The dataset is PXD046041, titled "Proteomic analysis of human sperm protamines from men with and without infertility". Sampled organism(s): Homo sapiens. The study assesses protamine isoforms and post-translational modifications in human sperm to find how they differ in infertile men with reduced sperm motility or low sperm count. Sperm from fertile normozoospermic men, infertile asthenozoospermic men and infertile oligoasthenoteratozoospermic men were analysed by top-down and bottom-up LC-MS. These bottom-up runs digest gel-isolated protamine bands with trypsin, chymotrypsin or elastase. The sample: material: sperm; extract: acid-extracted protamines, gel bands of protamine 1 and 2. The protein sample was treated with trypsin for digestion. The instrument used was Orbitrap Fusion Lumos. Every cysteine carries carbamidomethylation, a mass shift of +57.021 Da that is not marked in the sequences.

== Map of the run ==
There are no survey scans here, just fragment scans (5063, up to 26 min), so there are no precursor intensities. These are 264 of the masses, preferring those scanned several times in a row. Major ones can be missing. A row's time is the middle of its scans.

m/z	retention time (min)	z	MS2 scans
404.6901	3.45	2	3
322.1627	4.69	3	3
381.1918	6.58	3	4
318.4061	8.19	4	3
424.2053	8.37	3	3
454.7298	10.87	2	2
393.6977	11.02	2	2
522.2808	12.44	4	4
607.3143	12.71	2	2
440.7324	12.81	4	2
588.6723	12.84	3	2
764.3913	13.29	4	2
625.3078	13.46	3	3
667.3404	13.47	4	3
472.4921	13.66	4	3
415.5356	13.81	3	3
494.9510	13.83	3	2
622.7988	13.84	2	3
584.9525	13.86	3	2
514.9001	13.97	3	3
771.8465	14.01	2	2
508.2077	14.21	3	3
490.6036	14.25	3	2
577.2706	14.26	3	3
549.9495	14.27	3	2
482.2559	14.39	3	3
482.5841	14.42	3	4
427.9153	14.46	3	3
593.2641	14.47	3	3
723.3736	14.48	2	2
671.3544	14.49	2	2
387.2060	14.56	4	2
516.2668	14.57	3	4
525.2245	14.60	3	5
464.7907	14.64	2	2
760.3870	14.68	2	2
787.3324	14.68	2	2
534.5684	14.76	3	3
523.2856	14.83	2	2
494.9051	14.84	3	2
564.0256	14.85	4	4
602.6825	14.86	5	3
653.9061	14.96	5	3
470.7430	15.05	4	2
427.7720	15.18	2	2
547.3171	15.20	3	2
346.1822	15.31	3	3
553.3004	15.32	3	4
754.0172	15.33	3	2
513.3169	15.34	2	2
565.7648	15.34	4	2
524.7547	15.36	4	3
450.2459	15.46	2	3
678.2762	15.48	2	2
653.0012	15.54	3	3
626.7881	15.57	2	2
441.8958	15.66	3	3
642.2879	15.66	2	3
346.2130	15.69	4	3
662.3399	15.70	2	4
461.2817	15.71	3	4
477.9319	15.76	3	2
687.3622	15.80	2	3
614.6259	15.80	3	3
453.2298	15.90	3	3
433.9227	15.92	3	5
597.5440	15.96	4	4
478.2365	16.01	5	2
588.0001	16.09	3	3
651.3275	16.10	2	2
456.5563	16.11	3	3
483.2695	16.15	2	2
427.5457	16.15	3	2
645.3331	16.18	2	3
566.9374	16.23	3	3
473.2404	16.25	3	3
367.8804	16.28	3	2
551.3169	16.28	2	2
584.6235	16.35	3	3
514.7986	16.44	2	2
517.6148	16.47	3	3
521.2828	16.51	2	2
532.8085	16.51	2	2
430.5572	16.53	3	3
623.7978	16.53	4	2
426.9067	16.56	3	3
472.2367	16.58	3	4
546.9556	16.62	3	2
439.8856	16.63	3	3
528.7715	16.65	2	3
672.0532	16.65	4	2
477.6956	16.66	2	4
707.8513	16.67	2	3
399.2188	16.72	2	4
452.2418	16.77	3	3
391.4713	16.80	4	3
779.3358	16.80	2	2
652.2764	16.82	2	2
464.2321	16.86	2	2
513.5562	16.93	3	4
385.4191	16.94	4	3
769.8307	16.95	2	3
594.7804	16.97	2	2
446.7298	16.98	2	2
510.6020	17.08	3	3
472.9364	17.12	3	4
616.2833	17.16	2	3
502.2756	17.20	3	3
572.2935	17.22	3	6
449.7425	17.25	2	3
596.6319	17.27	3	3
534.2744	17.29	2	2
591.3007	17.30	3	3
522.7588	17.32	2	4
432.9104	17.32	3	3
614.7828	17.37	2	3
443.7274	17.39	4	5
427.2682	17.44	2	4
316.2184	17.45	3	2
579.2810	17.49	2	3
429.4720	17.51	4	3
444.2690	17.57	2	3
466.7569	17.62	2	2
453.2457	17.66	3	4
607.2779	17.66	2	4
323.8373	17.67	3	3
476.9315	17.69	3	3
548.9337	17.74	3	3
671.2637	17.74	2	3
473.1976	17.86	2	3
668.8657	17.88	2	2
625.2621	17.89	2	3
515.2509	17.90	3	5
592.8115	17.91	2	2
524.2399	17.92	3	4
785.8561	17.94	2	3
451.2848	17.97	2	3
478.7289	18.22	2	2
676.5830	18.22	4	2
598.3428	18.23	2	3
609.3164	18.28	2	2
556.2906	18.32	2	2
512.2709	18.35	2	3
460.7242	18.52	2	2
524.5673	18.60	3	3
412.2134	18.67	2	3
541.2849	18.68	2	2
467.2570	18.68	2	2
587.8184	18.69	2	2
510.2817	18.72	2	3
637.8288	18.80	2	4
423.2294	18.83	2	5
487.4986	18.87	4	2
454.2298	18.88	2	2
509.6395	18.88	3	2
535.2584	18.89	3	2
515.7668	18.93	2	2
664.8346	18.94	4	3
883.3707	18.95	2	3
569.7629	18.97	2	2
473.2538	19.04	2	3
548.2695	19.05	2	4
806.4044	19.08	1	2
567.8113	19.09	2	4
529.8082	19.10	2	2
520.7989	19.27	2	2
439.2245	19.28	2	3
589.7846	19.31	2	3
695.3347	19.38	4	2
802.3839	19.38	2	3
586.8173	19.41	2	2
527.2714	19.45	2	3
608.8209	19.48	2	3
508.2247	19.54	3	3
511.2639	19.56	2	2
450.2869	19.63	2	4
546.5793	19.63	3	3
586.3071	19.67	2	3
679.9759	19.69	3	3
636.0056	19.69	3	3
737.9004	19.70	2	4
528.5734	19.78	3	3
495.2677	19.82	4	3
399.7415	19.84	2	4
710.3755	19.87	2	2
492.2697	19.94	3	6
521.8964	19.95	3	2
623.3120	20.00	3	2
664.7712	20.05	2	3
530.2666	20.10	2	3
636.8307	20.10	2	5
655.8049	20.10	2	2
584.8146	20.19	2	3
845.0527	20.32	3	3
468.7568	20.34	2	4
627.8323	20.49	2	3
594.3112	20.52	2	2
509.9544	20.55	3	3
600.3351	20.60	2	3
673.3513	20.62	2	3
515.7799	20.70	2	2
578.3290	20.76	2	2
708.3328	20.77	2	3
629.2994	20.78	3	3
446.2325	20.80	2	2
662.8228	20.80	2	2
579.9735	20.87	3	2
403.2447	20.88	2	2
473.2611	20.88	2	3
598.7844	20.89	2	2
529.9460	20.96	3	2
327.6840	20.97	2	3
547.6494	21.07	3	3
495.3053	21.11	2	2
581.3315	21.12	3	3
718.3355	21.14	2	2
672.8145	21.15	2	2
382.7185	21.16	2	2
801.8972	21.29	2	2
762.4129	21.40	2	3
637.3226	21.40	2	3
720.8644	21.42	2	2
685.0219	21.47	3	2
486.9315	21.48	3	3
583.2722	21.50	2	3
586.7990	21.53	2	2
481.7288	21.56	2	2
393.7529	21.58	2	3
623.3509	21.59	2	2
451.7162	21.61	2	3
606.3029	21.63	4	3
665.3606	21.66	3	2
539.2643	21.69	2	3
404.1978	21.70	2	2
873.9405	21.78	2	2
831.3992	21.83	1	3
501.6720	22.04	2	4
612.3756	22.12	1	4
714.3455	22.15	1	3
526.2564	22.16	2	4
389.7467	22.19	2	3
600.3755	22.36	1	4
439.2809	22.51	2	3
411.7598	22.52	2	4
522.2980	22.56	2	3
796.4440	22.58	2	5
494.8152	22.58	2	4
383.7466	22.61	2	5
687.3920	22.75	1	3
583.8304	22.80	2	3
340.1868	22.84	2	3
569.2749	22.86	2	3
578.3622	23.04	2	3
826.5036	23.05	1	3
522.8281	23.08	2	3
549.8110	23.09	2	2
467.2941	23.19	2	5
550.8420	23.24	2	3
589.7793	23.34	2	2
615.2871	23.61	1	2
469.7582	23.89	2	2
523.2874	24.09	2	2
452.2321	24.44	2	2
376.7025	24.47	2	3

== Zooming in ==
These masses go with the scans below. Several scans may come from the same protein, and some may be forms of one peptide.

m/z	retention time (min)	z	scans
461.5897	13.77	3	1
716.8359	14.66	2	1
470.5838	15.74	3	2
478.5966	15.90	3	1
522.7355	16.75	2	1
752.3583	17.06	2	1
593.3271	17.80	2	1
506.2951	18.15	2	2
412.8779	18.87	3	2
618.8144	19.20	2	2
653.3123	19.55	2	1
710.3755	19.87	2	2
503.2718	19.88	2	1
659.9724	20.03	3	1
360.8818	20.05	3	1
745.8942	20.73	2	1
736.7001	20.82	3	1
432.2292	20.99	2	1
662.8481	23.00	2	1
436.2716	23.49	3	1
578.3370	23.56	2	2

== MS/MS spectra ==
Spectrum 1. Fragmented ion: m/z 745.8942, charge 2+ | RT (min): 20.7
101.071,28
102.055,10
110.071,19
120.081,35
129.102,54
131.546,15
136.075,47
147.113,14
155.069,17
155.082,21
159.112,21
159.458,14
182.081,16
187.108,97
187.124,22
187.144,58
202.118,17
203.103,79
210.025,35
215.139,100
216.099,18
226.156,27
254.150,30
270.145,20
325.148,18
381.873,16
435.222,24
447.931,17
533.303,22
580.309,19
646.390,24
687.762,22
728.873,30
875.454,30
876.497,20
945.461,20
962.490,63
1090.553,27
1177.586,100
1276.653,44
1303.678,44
Proposed sequence: TLVSQSNDLSSLRA (very strong, 99%)
Protein: Sperm acrosome-associated protein 9 (SPACA9, Q96E40)
Fragment annotation:
- immonium Q, 101.07
- a2, 187.14
- b2, 215.14
- y5, 533.30
- y6, 646.39
- y8, 875.45
- y9-NH3, 945.46
- y9, 962.49
- y10, 1090.55
- y11, 1177.59
- y12, 1276.65

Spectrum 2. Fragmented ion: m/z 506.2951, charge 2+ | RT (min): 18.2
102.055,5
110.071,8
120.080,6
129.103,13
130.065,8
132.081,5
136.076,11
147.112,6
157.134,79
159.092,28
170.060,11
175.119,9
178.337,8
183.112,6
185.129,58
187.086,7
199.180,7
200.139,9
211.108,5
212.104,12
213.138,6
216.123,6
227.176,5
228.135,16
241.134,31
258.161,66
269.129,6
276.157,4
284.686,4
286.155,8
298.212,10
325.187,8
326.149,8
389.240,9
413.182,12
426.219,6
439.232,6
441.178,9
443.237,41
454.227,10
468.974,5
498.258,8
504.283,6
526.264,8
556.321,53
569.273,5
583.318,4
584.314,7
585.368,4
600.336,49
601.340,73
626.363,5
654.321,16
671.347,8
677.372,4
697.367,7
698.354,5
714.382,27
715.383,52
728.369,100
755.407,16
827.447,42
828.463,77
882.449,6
Proposed sequence: ALLNPNLEK (very strong, 99%)
Protein: Lysozyme-like protein 4 (LYZL4, Q96KX0)
Fragment annotation:
- immonium E, 102.06
- y1-H2O, 129.10
- y1, 147.11
- a2, 157.13
- b2, 185.13
- y2, 276.16
- b3, 298.21
- int LNP, 325.19
- int NPN, 326.15
- y3, 389.24
- int LNPN, 439.23
- y5-NH3, 583.32
- y5, 600.34
- y6, 714.38
- y7, 827.45

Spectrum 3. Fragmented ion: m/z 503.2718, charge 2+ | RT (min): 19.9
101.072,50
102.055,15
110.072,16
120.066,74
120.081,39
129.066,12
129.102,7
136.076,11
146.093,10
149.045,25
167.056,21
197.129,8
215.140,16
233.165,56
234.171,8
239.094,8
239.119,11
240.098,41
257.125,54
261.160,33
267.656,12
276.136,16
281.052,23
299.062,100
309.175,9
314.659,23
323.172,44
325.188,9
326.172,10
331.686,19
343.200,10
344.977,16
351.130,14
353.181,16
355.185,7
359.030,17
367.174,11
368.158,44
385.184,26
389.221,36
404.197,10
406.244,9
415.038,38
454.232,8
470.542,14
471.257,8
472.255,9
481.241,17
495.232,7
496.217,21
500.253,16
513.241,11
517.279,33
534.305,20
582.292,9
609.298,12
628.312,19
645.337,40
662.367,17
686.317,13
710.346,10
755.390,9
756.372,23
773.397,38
Proposed sequence: LFQQQQLT (very strong, 99%)
Protein: Sperm acrosome-associated protein 9 (SPACA9, Q96E40)
Fragment annotation:
- immonium Q, 101.07
- y1-H2O, 102.06
- y1, 120.07
- immonium F, 120.08
- y2-H2O, 215.14
- a2, 233.17
- b2, 261.16
- y3-H2O, 343.20
- int QQQ, 385.18
- b3, 389.22
- int FQQ, 404.20
- y4-H2O, 471.26
- b4-NH3, 500.25
- int QQQQ, 513.24
- b4, 517.28
- b5-NH3, 628.31
- b5, 645.34
- b6-H2O, 755.39
- b6-NH3, 756.37
- b6, 773.40

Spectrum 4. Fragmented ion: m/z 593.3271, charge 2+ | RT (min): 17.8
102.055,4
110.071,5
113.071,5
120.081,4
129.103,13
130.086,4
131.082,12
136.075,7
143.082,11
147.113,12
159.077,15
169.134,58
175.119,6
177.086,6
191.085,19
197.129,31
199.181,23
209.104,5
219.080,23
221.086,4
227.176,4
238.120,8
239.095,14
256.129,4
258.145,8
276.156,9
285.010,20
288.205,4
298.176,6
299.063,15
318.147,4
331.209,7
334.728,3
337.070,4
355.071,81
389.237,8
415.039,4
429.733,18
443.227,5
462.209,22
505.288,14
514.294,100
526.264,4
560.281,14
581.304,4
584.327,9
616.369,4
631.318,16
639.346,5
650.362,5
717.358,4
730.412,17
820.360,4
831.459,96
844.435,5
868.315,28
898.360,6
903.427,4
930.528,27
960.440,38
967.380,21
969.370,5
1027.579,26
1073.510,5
Proposed sequence: GTPVTNNLLEK (very strong, 99%)
Protein: Sperm acrosome-associated protein 9 (SPACA9, Q96E40)
Fragment annotation:
- immonium E, 102.06
- y1-H2O, 129.10
- y1-NH3, 130.09
- a2, 131.08
- y1, 147.11
- b2, 159.08
- b3-H2O, 238.12
- b3, 256.13
- y2-H2O, 258.15
- y2, 276.16
- int TPV, 298.18
- y3, 389.24
- int TNNL, 443.23
- y9-H2O(2+), 505.29
- y9(2+), 514.29
- int PVTNN, 526.26
- precursor-H2O(2+), 584.33
- y5, 616.37
- int PVTNNL, 639.35
- y6, 730.41
- y7, 831.46
- y8, 930.53
- y9, 1027.58

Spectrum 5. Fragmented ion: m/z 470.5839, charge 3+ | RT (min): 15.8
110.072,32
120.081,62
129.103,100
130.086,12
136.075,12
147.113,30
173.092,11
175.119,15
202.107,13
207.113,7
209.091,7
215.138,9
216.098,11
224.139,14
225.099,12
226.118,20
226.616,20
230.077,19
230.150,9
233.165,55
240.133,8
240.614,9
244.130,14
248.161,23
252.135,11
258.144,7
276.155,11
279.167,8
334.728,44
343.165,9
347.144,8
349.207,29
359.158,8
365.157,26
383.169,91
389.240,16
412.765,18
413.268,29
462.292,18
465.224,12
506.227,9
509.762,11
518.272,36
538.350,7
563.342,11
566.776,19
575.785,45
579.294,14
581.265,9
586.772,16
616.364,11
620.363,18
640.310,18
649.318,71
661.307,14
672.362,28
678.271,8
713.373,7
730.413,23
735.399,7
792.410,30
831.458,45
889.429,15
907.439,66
Compared with scan 4, this peptide measures about 224.09 Da heavier. Recurring here: scan 4's y1, y2, y3, y5, y6 and y7. Shifted by that mass: scan 4's b2 to 383.17 (b4 here).
Proposed sequence: HSGTPVTNNLLEK (very strong, 99%)
Protein: Sperm acrosome-associated protein 9 (SPACA9, Q96E40)
Fragment annotation:
- immonium H, 110.07
- y1-H2O, 129.10
- y1-NH3, 130.09
- y1, 147.11
- b2, 225.10
- b5(2+), 240.61
- y2-H2O, 258.14
- y2, 276.16
- int SGTP, 343.17
- b4-H2O, 365.16
- b4, 383.17
- y3, 389.24
- b6, 579.29
- y5, 616.36
- y6, 730.41
- y7, 831.46

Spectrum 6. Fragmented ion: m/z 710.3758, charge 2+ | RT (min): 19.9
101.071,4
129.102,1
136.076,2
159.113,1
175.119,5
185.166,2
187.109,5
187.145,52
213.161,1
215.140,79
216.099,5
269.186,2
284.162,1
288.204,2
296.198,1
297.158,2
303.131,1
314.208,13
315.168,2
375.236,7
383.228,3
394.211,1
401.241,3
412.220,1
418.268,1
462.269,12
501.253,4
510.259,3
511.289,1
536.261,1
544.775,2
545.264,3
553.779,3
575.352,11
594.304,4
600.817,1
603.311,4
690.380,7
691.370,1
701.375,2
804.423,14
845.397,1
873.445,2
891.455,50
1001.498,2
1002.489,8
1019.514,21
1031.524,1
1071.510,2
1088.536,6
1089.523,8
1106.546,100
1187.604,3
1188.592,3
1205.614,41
Compared with scan 1, this peptide measures about 71.04 Da lighter. Shared peaks include that scan's b2. Shifted by that mass: scan 1's y5 to 462.27 (y4 here), y6 to 575.35 (y5 here), y8 to 804.42 (y7 here), y9 to 891.46 (y8 here), y10 to 1019.51 (y9 here).
Proposed sequence: TLVSQSNDLSSLR (very strong, 99%)
Protein: Sperm acrosome-associated protein 9 (SPACA9, Q96E40)
Fragment annotation:
- immonium Q, 101.07
- int VS-CO, 159.11
- y1, 175.12
- int LV-CO, 185.17
- int VS, 187.11
- a2, 187.15
- int LV, 213.16
- b2, 215.14
- int SQ, 216.10
- y2, 288.20
- b3-H2O, 296.20
- int VSQ-H2O, 297.16
- int SQS, 303.13
- b3, 314.21
- int VSQ, 315.17
- y3, 375.24
- b4-H2O, 383.23
- b4, 401.24
- y4, 462.27
- y9-H2O(2+), 501.25
- y9(2+), 510.26
- b5-H2O, 511.29
- y10-H2O(2+), 544.78
- y10-NH3(2+), 545.26
- y10(2+), 553.78
- y5, 575.35
- y11-H2O(2+), 594.30
- y11(2+), 603.31
- y6, 690.38
- precursor-H2O(2+), 701.38
- y7, 804.42
- b8, 845.40
- y8-H2O, 873.45
- y8, 891.46
- y9-H2O, 1001.50
- y9-NH3, 1002.49
- y9, 1019.51
- y10-H2O, 1088.54
- y10-NH3, 1089.52
- y10, 1106.55
- y11-H2O, 1187.60
- y11-NH3, 1188.59
- y11, 1205.61

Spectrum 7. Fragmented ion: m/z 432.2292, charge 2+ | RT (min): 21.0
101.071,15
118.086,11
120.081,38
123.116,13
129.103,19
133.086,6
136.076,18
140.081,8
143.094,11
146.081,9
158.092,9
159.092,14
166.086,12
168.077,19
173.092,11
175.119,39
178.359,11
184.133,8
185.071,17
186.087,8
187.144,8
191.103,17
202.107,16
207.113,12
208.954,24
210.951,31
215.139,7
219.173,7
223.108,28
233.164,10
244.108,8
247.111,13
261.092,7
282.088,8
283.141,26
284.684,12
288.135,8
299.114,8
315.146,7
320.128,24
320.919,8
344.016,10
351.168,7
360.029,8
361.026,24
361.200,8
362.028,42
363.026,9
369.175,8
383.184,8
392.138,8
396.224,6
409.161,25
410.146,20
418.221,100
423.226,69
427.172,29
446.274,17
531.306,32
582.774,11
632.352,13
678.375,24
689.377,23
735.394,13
Proposed sequence: QGFIGWR (very strong, 99%)
Protein: Ciliary microtubule inner protein 1 (CIMIP1, Q9H1P6)
Fragment annotation:
- a1, 101.07
- immonium F, 120.08
- a2, 158.09
- immonium W, 159.09
- b2-H2O, 168.08
- y1, 175.12
- b2, 186.09
- b3-H2O, 315.15
- y2, 361.20
- y3, 418.22
- precursor-H2O(2+), 423.23
- y4, 531.31
- y5, 678.38
- y6, 735.39

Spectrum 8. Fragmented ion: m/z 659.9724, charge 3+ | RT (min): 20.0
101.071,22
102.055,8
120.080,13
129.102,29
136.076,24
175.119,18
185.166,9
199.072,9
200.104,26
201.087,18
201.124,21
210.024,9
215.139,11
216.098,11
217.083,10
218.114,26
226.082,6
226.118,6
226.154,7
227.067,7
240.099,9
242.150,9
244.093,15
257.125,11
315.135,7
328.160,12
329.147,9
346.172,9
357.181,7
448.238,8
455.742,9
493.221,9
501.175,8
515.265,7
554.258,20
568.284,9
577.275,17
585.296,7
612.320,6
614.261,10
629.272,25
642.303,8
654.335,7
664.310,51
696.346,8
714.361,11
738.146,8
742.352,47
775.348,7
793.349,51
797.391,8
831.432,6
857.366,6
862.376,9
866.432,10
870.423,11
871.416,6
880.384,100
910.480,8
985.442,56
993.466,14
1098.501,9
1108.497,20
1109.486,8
Proposed sequence: KPCNELQDLSESECLR (very strong, 99%)
Protein: FMR1 neighbor protein (FMR1NB, Q8N0W7)
Fragment annotation:
- immonium Q, 101.07
- immonium E, 102.06
- y1, 175.12
- int SE-H2O, 199.07
- int LS, 201.12
- int NE-CO, 216.10
- int SE, 217.08
- int NE-H2O, 226.08
- b2, 226.15
- int LQ, 242.15
- int NE, 244.09
- b5(2+), 315.14
- y3, 448.24
- b8(2+), 493.22
- int PCNE, 501.18
- y4, 577.28
- int PCNEL, 614.26
- b5, 629.27
- y5, 664.31
- a6, 714.36
- b6, 742.35
- y6-H2O, 775.35
- y6, 793.35
- y7-H2O, 862.38
- b7, 870.42
- y7, 880.38
- b8, 985.44
- y8, 993.47
- y9, 1108.50

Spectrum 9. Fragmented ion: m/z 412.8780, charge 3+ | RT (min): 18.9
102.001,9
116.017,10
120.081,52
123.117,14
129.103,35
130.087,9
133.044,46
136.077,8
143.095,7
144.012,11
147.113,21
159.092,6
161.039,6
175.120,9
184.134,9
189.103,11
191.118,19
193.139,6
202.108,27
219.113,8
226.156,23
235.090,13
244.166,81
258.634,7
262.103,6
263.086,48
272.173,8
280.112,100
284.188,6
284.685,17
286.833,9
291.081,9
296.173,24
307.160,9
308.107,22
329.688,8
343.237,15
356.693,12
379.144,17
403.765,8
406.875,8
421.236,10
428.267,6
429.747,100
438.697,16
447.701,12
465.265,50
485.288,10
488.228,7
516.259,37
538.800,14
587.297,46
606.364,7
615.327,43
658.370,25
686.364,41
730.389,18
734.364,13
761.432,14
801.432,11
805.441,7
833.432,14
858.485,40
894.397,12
Proposed sequence: CFAPFRDVPK (very strong, 99%)
Protein: FMR1 neighbor protein (FMR1NB, Q8N0W7)
Fragment annotation:
- immonium F, 120.08
- y1-H2O, 129.10
- y1-NH3, 130.09
- a1, 133.04
- y1, 147.11
- int FA-CO, 191.12
- int FA, 219.11
- y2-H2O, 226.16
- y2, 244.17
- a2, 280.11
- y7(3+), 286.83
- b2, 308.11
- y3, 343.24
- b3, 379.14
- precursor-H2O(3+), 406.88
- y7-NH3(2+), 421.24
- y7(2+), 429.75
- b7-H2O(2+), 438.70
- b7(2+), 447.70
- y8(2+), 465.27
- b8-H2O(2+), 488.23
- int PFRD, 516.26
- y9(2+), 538.80
- int PFRDV, 615.33
- y6, 761.43
- y7, 858.49
- b7, 894.40

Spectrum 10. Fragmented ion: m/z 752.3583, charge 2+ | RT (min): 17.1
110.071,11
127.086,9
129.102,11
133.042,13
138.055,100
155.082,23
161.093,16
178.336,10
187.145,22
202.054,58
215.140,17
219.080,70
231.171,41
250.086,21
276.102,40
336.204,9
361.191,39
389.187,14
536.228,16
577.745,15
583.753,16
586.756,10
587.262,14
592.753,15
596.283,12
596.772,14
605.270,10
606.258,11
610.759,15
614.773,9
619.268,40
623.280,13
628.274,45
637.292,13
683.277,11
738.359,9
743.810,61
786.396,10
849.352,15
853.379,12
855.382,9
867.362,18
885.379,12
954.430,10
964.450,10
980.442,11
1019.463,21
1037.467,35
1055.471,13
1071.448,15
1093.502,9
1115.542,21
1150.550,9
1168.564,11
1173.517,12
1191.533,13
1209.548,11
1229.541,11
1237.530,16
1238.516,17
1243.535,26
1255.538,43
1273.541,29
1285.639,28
Proposed sequence: AM[+15.9949]GINNTHTDTTIV (very strong, 99%)
Protein: PIK3R3 upstream open reading frame protein (P3R3URF, A0A087WWA1)
Fragment annotation:
- immonium H, 110.07
- b2-CH4SO, 155.08
- b2, 219.08
- y2, 231.17
- b3, 276.10
- a4, 361.19
- b4, 389.19
- b10(2+), 536.23
- b11-H2O(2+), 577.75
- b11(2+), 586.76
- b11(2+) iso1, 587.26
- b12-H2O(2+), 628.27
- y7, 786.40
- b8, 855.38
- b10, 1071.45
- y10, 1115.54
- b12-CH4SO, 1209.55
- b12-H2O, 1255.54
- b12, 1273.54
- y12, 1285.64

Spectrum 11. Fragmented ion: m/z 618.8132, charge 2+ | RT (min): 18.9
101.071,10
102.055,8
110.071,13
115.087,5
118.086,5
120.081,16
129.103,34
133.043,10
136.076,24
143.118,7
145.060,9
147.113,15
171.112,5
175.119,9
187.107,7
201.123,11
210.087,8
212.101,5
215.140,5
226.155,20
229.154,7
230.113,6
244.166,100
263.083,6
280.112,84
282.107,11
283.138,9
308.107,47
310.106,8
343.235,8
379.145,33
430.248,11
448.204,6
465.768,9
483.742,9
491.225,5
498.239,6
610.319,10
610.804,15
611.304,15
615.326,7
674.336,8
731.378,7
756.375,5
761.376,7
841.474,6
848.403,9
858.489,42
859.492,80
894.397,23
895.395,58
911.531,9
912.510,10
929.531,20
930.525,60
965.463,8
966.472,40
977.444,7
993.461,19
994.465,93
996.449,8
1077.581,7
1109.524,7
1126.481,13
The same neutral mass as scan 9, in a different charge state and at about the same time. The peaks in common include scan 9's b2, b3, b7, y1, y2, y3 and y7.
Proposed sequence: CFAPFRDVPK (strong, 95%)
Protein: FMR1 neighbor protein (FMR1NB, Q8N0W7)
Fragment annotation:
- immonium F, 120.08
- y1-H2O, 129.10
- a1, 133.04
- y1, 147.11
- y2-H2O, 226.16
- y2, 244.17
- a2, 280.11
- b2, 308.11
- y3, 343.24
- b3, 379.15
- int PFRDV, 615.33
- y7, 858.49
- b7, 894.40
- y8, 929.53
- a8, 965.46
- b8, 993.46

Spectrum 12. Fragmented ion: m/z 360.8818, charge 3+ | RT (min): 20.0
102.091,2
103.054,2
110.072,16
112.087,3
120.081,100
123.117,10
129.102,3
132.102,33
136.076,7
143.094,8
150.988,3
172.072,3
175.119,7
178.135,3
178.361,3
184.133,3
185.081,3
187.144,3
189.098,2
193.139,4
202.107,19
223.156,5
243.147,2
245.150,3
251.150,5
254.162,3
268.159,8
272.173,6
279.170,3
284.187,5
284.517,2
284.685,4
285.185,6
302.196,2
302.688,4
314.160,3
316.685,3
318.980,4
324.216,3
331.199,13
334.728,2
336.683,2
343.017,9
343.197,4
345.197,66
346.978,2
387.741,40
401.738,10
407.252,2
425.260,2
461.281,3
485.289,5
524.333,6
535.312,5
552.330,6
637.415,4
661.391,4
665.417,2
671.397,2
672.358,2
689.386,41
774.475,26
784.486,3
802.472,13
Proposed sequence: HLRQPGIFL (very strong, 99%)
Protein: PIK3R3 upstream open reading frame protein (P3R3URF, A0A087WWA1)
Fragment annotation:
- immonium H, 110.07
- immonium R-NH3, 112.09
- immonium F, 120.08
- y1, 132.10
- a2, 223.16
- b2, 251.15
- b4(2+), 268.16
- y2, 279.17
- b5(2+), 316.69
- b6-NH3(2+), 336.68
- b6(2+), 345.20
- b7(2+), 401.74
- b3, 407.25
- b4, 535.31
- a6, 661.39
- b6-NH3, 672.36
- b6, 689.39
- a7, 774.48
- b7, 802.47

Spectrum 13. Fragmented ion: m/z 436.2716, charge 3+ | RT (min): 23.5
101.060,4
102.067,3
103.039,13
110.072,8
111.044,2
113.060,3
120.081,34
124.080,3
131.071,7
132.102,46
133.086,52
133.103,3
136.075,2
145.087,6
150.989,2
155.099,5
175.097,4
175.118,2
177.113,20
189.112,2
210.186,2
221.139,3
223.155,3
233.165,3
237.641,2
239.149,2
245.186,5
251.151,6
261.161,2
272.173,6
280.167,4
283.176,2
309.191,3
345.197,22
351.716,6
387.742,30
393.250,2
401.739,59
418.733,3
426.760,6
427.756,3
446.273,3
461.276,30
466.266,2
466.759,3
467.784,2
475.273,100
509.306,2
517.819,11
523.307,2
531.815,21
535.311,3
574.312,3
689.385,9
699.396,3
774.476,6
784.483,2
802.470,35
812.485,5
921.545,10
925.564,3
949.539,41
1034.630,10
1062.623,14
Against scan 12, this peptide measures about 226.17 Da heavier. The peaks in common include that scan's b2, b4, b6, b6(2+), b7, b7(2+) and y1.
Proposed sequence: HLRQPGIFLIL (very strong, 99%)
Protein: PIK3R3 upstream open reading frame protein (P3R3URF, A0A087WWA1)
Fragment annotation:
- immonium H, 110.07
- immonium F, 120.08
- y1, 132.10
- a2, 223.16
- int IF-CO, 233.17
- y2, 245.19
- b2, 251.15
- int IF, 261.16
- b6(2+), 345.20
- b7(2+), 401.74
- b8-H2O(2+), 466.27
- b8-NH3(2+), 466.76
- b8(2+), 475.27
- b9-NH3(2+), 523.31
- b9(2+), 531.82
- b4, 535.31
- b6, 689.39
- a7, 774.48
- b7, 802.47
- a8, 921.55
- b8, 949.54
- a9, 1034.63
- b9, 1062.62

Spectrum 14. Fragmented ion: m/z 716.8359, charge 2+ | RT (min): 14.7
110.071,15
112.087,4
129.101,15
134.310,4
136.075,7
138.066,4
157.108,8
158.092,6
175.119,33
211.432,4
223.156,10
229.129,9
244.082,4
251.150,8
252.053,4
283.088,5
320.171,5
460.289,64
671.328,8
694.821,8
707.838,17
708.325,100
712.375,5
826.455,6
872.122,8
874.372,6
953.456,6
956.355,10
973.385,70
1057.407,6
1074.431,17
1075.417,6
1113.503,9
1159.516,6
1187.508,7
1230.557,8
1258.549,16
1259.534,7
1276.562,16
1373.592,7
Proposed sequence: RYCQYSDTLAR (very strong, 99%)
Protein: Lysozyme-like protein 4 (LYZL4, Q96KX0)
Fragment annotation:
- immonium R-NH3, 112.09
- immonium Y, 136.08
- y1-H2O, 157.11
- y1-NH3, 158.09
- y1, 175.12
- y2-NH3, 229.13
- b2, 320.17
- y4, 460.29
- precursor-H2O(2+), 707.84
- precursor-NH3(2+), 708.33
- y8, 953.46
- b7-NH3, 956.36
- b7, 973.39
- b8-NH3, 1057.41
- b8, 1074.43
- y9, 1113.50
- a9, 1159.52
- b9, 1187.51
- a10, 1230.56
- b10, 1258.55
- y10-NH3, 1259.53
- y10, 1276.56

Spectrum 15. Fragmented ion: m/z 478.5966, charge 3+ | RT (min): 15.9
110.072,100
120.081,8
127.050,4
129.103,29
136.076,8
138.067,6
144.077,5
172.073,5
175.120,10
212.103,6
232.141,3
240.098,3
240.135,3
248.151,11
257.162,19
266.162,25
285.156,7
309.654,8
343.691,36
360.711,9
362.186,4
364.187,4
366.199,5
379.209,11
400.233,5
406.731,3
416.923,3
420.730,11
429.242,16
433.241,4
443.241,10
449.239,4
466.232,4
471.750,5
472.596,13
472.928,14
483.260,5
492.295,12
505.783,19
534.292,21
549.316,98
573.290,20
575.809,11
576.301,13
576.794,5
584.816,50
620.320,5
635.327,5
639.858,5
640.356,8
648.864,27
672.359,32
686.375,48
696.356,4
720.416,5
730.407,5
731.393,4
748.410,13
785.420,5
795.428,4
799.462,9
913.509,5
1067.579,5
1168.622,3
Proposed sequence: HKTGPNLHGLFGR (very strong, 99%)
Protein: Cytochrome c (CYCS, P99999)
Fragment annotation:
- immonium H, 110.07
- immonium F, 120.08
- y1, 175.12
- int PN, 212.10
- y2, 232.14
- b2-H2O, 248.15
- b2, 266.16
- b6-NH3(2+), 309.65
- y6(2+), 343.69
- y3-NH3, 362.19
- b7-NH3(2+), 366.20
- y3, 379.21
- y7(2+), 400.23
- b8(2+), 443.24
- b9(2+), 471.75
- precursor-H2O(3+), 472.60
- precursor-NH3(3+), 472.93
- y4, 492.30
- y9(2+), 505.78
- y10(2+), 534.29
- y5, 549.32
- y11-H2O(2+), 575.81
- y11-NH3(2+), 576.30
- y11(2+), 584.82
- b6, 635.33
- y12-H2O(2+), 639.86
- y12-NH3(2+), 640.36
- y12(2+), 648.86
- y6, 686.38
- a7, 720.42
- b7-H2O, 730.41
- b7-NH3, 731.39
- b7, 748.41
- y7, 799.46
- y8, 913.51
- y10, 1067.58
- y11, 1168.62

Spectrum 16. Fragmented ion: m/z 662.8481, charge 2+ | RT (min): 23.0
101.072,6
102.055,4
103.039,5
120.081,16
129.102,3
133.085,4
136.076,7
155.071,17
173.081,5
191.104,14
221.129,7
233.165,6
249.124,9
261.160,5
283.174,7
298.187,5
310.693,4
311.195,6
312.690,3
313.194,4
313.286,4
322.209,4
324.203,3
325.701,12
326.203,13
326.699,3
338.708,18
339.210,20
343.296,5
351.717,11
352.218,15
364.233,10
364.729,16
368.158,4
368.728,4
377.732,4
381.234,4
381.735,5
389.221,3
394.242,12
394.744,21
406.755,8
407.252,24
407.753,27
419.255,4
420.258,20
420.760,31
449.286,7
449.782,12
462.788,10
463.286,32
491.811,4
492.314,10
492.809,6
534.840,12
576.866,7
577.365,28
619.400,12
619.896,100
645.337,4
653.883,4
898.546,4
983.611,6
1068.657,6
Proposed sequence: LFQQQQLTFTA (weak, 50%)
Protein: Sperm acrosome-associated protein 9 (SPACA9, Q96E40), if the peptide is right
Fragment annotation:
- immonium Q, 101.07
- immonium F, 120.08
- y2, 191.10
- a2, 233.17
- b2, 261.16
- b3, 389.22
- b5, 645.34

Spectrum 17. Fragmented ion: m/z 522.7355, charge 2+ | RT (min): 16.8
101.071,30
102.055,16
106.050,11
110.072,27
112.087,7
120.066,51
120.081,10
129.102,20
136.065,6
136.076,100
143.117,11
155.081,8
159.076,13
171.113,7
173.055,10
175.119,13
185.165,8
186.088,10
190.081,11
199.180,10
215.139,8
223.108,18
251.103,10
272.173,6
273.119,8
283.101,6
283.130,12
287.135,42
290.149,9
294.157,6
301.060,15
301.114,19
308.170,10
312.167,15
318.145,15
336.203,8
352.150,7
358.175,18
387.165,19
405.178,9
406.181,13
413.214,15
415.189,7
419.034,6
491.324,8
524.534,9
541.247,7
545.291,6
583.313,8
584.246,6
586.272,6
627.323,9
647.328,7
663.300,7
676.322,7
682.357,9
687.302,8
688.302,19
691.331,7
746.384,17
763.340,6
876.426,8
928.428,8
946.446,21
Proposed sequence: TGQAPGYSYT (very strong, 98%)
Protein: Cytochrome c (CYCS, P99999)
Fragment annotation:
- immonium Q, 101.07
- y1-H2O, 102.06
- y1, 120.07
- immonium Y, 136.08
- b2, 159.08
- y2, 283.13
- b3, 287.14
- int PGY, 318.15
- y3-H2O, 352.15
- b4, 358.18
- int PGYS, 405.18
- y6, 687.30

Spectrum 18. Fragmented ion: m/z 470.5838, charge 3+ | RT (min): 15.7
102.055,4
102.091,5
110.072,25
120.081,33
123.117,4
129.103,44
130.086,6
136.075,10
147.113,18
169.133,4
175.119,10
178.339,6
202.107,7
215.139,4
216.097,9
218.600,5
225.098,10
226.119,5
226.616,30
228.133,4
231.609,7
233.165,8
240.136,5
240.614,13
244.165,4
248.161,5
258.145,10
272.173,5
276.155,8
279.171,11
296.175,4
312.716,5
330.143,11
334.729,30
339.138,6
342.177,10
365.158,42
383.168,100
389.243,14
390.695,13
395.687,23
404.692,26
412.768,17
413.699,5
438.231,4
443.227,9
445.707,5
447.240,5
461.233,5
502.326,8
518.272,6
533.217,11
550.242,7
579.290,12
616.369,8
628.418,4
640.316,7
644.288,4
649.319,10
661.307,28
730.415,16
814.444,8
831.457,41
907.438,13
The same precursor as scan 5 and at about the same time. Recurring here: that scan's b5(2+), b6, y1, y2, y3, y5, y6 and y7.
Proposed sequence: HSGTPVTNNLLEK (very strong, 99%)
Protein: Sperm acrosome-associated protein 9 (SPACA9, Q96E40)
Fragment annotation:
- immonium E, 102.06
- immonium H, 110.07
- y1-H2O, 129.10
- y1-NH3, 130.09
- y1, 147.11
- int TN, 216.10
- b2, 225.10
- int NL, 228.13
- b5-H2O(2+), 231.61
- b5(2+), 240.61
- y2-H2O, 258.15
- y2, 276.16
- int TNN, 330.14
- int NNL, 342.18
- b4-H2O, 365.16
- b4, 383.17
- y3, 389.24
- int TNNL, 443.23
- b9-H2O(2+), 445.71
- y4, 502.33
- b6, 579.29
- y5, 616.37
- y6, 730.42
- y7, 831.46

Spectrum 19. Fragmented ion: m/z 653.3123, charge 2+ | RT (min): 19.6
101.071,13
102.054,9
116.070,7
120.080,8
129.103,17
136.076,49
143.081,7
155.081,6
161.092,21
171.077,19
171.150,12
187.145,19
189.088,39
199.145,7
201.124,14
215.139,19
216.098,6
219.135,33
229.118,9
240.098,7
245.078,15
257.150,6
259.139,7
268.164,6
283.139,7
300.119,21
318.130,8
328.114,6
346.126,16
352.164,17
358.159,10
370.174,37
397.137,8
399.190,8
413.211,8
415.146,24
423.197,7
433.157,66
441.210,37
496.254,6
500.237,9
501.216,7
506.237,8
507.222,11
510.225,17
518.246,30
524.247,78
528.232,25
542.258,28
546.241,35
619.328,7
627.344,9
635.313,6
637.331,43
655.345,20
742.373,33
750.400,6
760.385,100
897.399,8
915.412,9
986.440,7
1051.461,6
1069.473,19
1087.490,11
Proposed sequence: STEDLPGSQATLS (very strong, 99%)
Protein: Protein MENT (MENT, Q9BUN1)
Fragment annotation:
- immonium Q, 101.07
- immonium E, 102.05
- int PG, 155.08
- a2, 161.09
- b2-H2O, 171.08
- int TL-CO, 187.15
- b2, 189.09
- y2-H2O, 201.12
- int TL, 215.14
- int SQ, 216.10
- y2, 219.14
- int DL, 229.12
- int ED, 245.08
- int LPG, 268.16
- b3-H2O, 300.12
- b3, 318.13
- int TED-H2O, 328.11
- int TED, 346.13
- int EDL, 358.16
- int PGSQ, 370.17
- b4-H2O, 415.15
- b4, 433.16
- int PGSQA, 441.21
- a5, 518.25
- b5-H2O, 528.23
- int PGSQAT, 542.26
- b5, 546.24
- y8-H2O, 742.37
- y8, 760.39
- b9-H2O, 897.40
- b9, 915.41
- b10, 986.44
- b11-H2O, 1069.47
- b11, 1087.49

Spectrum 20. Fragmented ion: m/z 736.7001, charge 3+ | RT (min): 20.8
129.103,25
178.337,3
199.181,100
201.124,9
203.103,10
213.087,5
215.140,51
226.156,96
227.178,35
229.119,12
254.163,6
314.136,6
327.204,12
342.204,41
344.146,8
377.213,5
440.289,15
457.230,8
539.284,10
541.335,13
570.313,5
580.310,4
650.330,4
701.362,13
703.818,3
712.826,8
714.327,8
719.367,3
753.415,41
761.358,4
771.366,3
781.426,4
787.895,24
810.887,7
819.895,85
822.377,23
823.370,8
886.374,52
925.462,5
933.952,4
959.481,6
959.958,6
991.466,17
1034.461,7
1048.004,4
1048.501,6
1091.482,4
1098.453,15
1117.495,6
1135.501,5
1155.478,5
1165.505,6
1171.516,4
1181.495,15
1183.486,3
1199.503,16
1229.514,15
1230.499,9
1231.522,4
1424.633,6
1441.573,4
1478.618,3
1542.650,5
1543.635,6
Proposed sequence: LLDLDPRPTM[+15.9949]DGDPDTPKPV (strong, 95%)
Protein: Cathelicidin antimicrobial peptide (CAMP, P49913)
Fragment annotation:
- a2, 199.18
- int LD-CO, 201.12
- int DP, 213.09
- y2, 215.14
- int PK, 226.16
- b2, 227.18
- int LD, 229.12
- int PR, 254.16
- int PDT, 314.14
- int TPK, 327.20
- b3, 342.20
- int DLD, 344.15
- y7(2+), 377.21
- y4, 440.29
- int LDLD, 457.23
- int PDTPK, 539.28
- y5, 541.34
- b5, 570.31
- int PRPTM[+15.9949]D, 714.33
- y7, 753.42
- y14(2+), 771.37
- y15-CH4SO(2+), 787.90
- y15-H2O(2+), 810.89
- y15(2+), 819.90
- y9, 925.46
- y17(2+), 933.95
- y18(2+), 991.47
- y19(2+), 1048.00
- y19(2+) iso1, 1048.50

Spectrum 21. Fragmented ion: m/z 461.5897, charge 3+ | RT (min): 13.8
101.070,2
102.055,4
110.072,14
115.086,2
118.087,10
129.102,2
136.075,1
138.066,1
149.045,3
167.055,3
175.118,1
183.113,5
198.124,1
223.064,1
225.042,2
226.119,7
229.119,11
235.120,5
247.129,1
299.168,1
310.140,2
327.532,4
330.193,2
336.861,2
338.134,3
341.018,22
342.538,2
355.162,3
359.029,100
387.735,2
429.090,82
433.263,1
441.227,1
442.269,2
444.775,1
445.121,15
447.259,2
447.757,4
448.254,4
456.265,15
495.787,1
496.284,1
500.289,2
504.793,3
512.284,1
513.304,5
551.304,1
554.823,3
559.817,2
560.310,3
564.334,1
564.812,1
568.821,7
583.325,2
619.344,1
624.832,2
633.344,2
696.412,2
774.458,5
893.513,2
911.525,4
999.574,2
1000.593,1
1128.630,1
Proposed sequence: HPIKHQGLPQEV (strong, 85%)
Protein: Alpha-S1-casein (CSN1S1, P02662, Bos taurus), a common contaminant
Fragment annotation:
- immonium Q, 101.07
- immonium E, 102.06
- immonium H, 110.07
- y1, 118.09
- y2-H2O, 229.12
- b2, 235.12
- y2, 247.13
- b3-H2O, 330.19
- int PQE, 355.16
- b8-H2O(2+), 447.26
- b8-NH3(2+), 447.76
- b8-NH3(2+) iso1, 448.25
- b8(2+), 456.27
- b9-H2O(2+), 495.79
- b9-NH3(2+), 496.28
- b9(2+), 504.79
- b10-H2O(2+), 559.82
- b10-NH3(2+), 560.31
- b10(2+), 568.82
- b11-NH3(2+), 624.83
- b11(2+), 633.34
- b8-H2O, 893.51
- b8, 911.53

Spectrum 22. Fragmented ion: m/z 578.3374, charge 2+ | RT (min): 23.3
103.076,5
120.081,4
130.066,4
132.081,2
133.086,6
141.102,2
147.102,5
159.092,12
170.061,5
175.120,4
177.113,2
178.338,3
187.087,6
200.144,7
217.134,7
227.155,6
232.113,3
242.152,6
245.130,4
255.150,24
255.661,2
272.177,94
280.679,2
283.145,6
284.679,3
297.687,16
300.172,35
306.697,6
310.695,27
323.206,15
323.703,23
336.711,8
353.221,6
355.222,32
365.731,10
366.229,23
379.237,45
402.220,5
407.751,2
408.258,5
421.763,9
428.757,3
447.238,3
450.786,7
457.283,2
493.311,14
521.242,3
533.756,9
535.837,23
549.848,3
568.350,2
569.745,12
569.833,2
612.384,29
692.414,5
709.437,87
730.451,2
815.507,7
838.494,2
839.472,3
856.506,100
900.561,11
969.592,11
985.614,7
Proposed sequence: WIFPPQVLR (very strong, 99%)
Protein: PIK3R3 upstream open reading frame protein (P3R3URF, A0A087WWA1)
Fragment annotation:
- immonium F, 120.08
- immonium W, 159.09
- y1, 175.12
- int FP-CO, 217.13
- int FP, 245.13
- a2, 272.18
- b2, 300.17
- y5(2+), 306.70
- y6(2+), 355.22
- y7(2+), 428.76
- b3, 447.24
- y5, 612.38
- y6-NH3, 692.41
- y6, 709.44
- y7-NH3, 839.47
- y7, 856.51
- y8, 969.59

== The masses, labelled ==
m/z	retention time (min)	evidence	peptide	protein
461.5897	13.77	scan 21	HPIKHQGLPQEV	CSN1S1 of Bos taurus, a contaminant
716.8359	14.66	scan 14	RYCQYSDTLAR	LYZL4
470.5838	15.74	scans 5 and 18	HSGTPVTNNLLEK	SPACA9
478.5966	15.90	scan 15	HKTGPNLHGLFGR	CYCS
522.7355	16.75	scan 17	TGQAPGYSYT	CYCS
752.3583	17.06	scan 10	AM[+15.9949]GINNTHTDTTIV	P3R3URF
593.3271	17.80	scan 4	GTPVTNNLLEK	SPACA9
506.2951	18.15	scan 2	ALLNPNLEK	LYZL4
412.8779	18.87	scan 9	CFAPFRDVPK	FMR1NB
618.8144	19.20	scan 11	CFAPFRDVPK	FMR1NB
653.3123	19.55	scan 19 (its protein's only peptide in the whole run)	STEDLPGSQATLS	MENT (rests on one peptide)
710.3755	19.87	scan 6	TLVSQSNDLSSLR	SPACA9
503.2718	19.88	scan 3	LFQQQQLT	SPACA9
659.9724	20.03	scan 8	KPCNELQDLSESECLR	FMR1NB
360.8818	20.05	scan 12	HLRQPGIFL	P3R3URF
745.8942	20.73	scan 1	TLVSQSNDLSSLRA	SPACA9
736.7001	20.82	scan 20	LLDLDPRPTM[+15.9949]DGDPDTPKPV	CAMP
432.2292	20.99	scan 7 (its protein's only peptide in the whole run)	QGFIGWR	CIMIP1 (rests on one peptide)
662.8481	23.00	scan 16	LFQQQQLTFTA (only a guess)	SPACA9, if the peptide is right
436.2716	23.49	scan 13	HLRQPGIFLIL	P3R3URF
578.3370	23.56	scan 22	WIFPPQVLR	P3R3URF

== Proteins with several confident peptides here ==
- Scans 1, 3, 4, 5, 6 and 18: 5 peptides of Sperm acrosome-associated protein 9 (SPACA9, Q96E40). These scans cover residues 17-24, 87-99 and 102-115 of its 222 residues. Scan 16 may belong here too.
- Scans 2 and 14: 2 peptides of Lysozyme-like protein 4 (LYZL4, Q96KX0). These scans cover residues 98-106 and 129-139 of its 146 residues.
- Scans 8, 9 and 11: 2 peptides of FMR1 neighbor protein (FMR1NB, Q8N0W7). These scans cover residues 143-158 and 173-182 of its 255 residues.
- Scans 10, 12, 13 and 22: 4 peptides of PIK3R3 upstream open reading frame protein (P3R3URF, A0A087WWA1). These scans cover residues 62-95 of its 95 residues.
- Scans 15 and 17: 2 peptides of Cytochrome c (CYCS, P99999). These scans cover residues 27-39 and 41-50 of its 105 residues.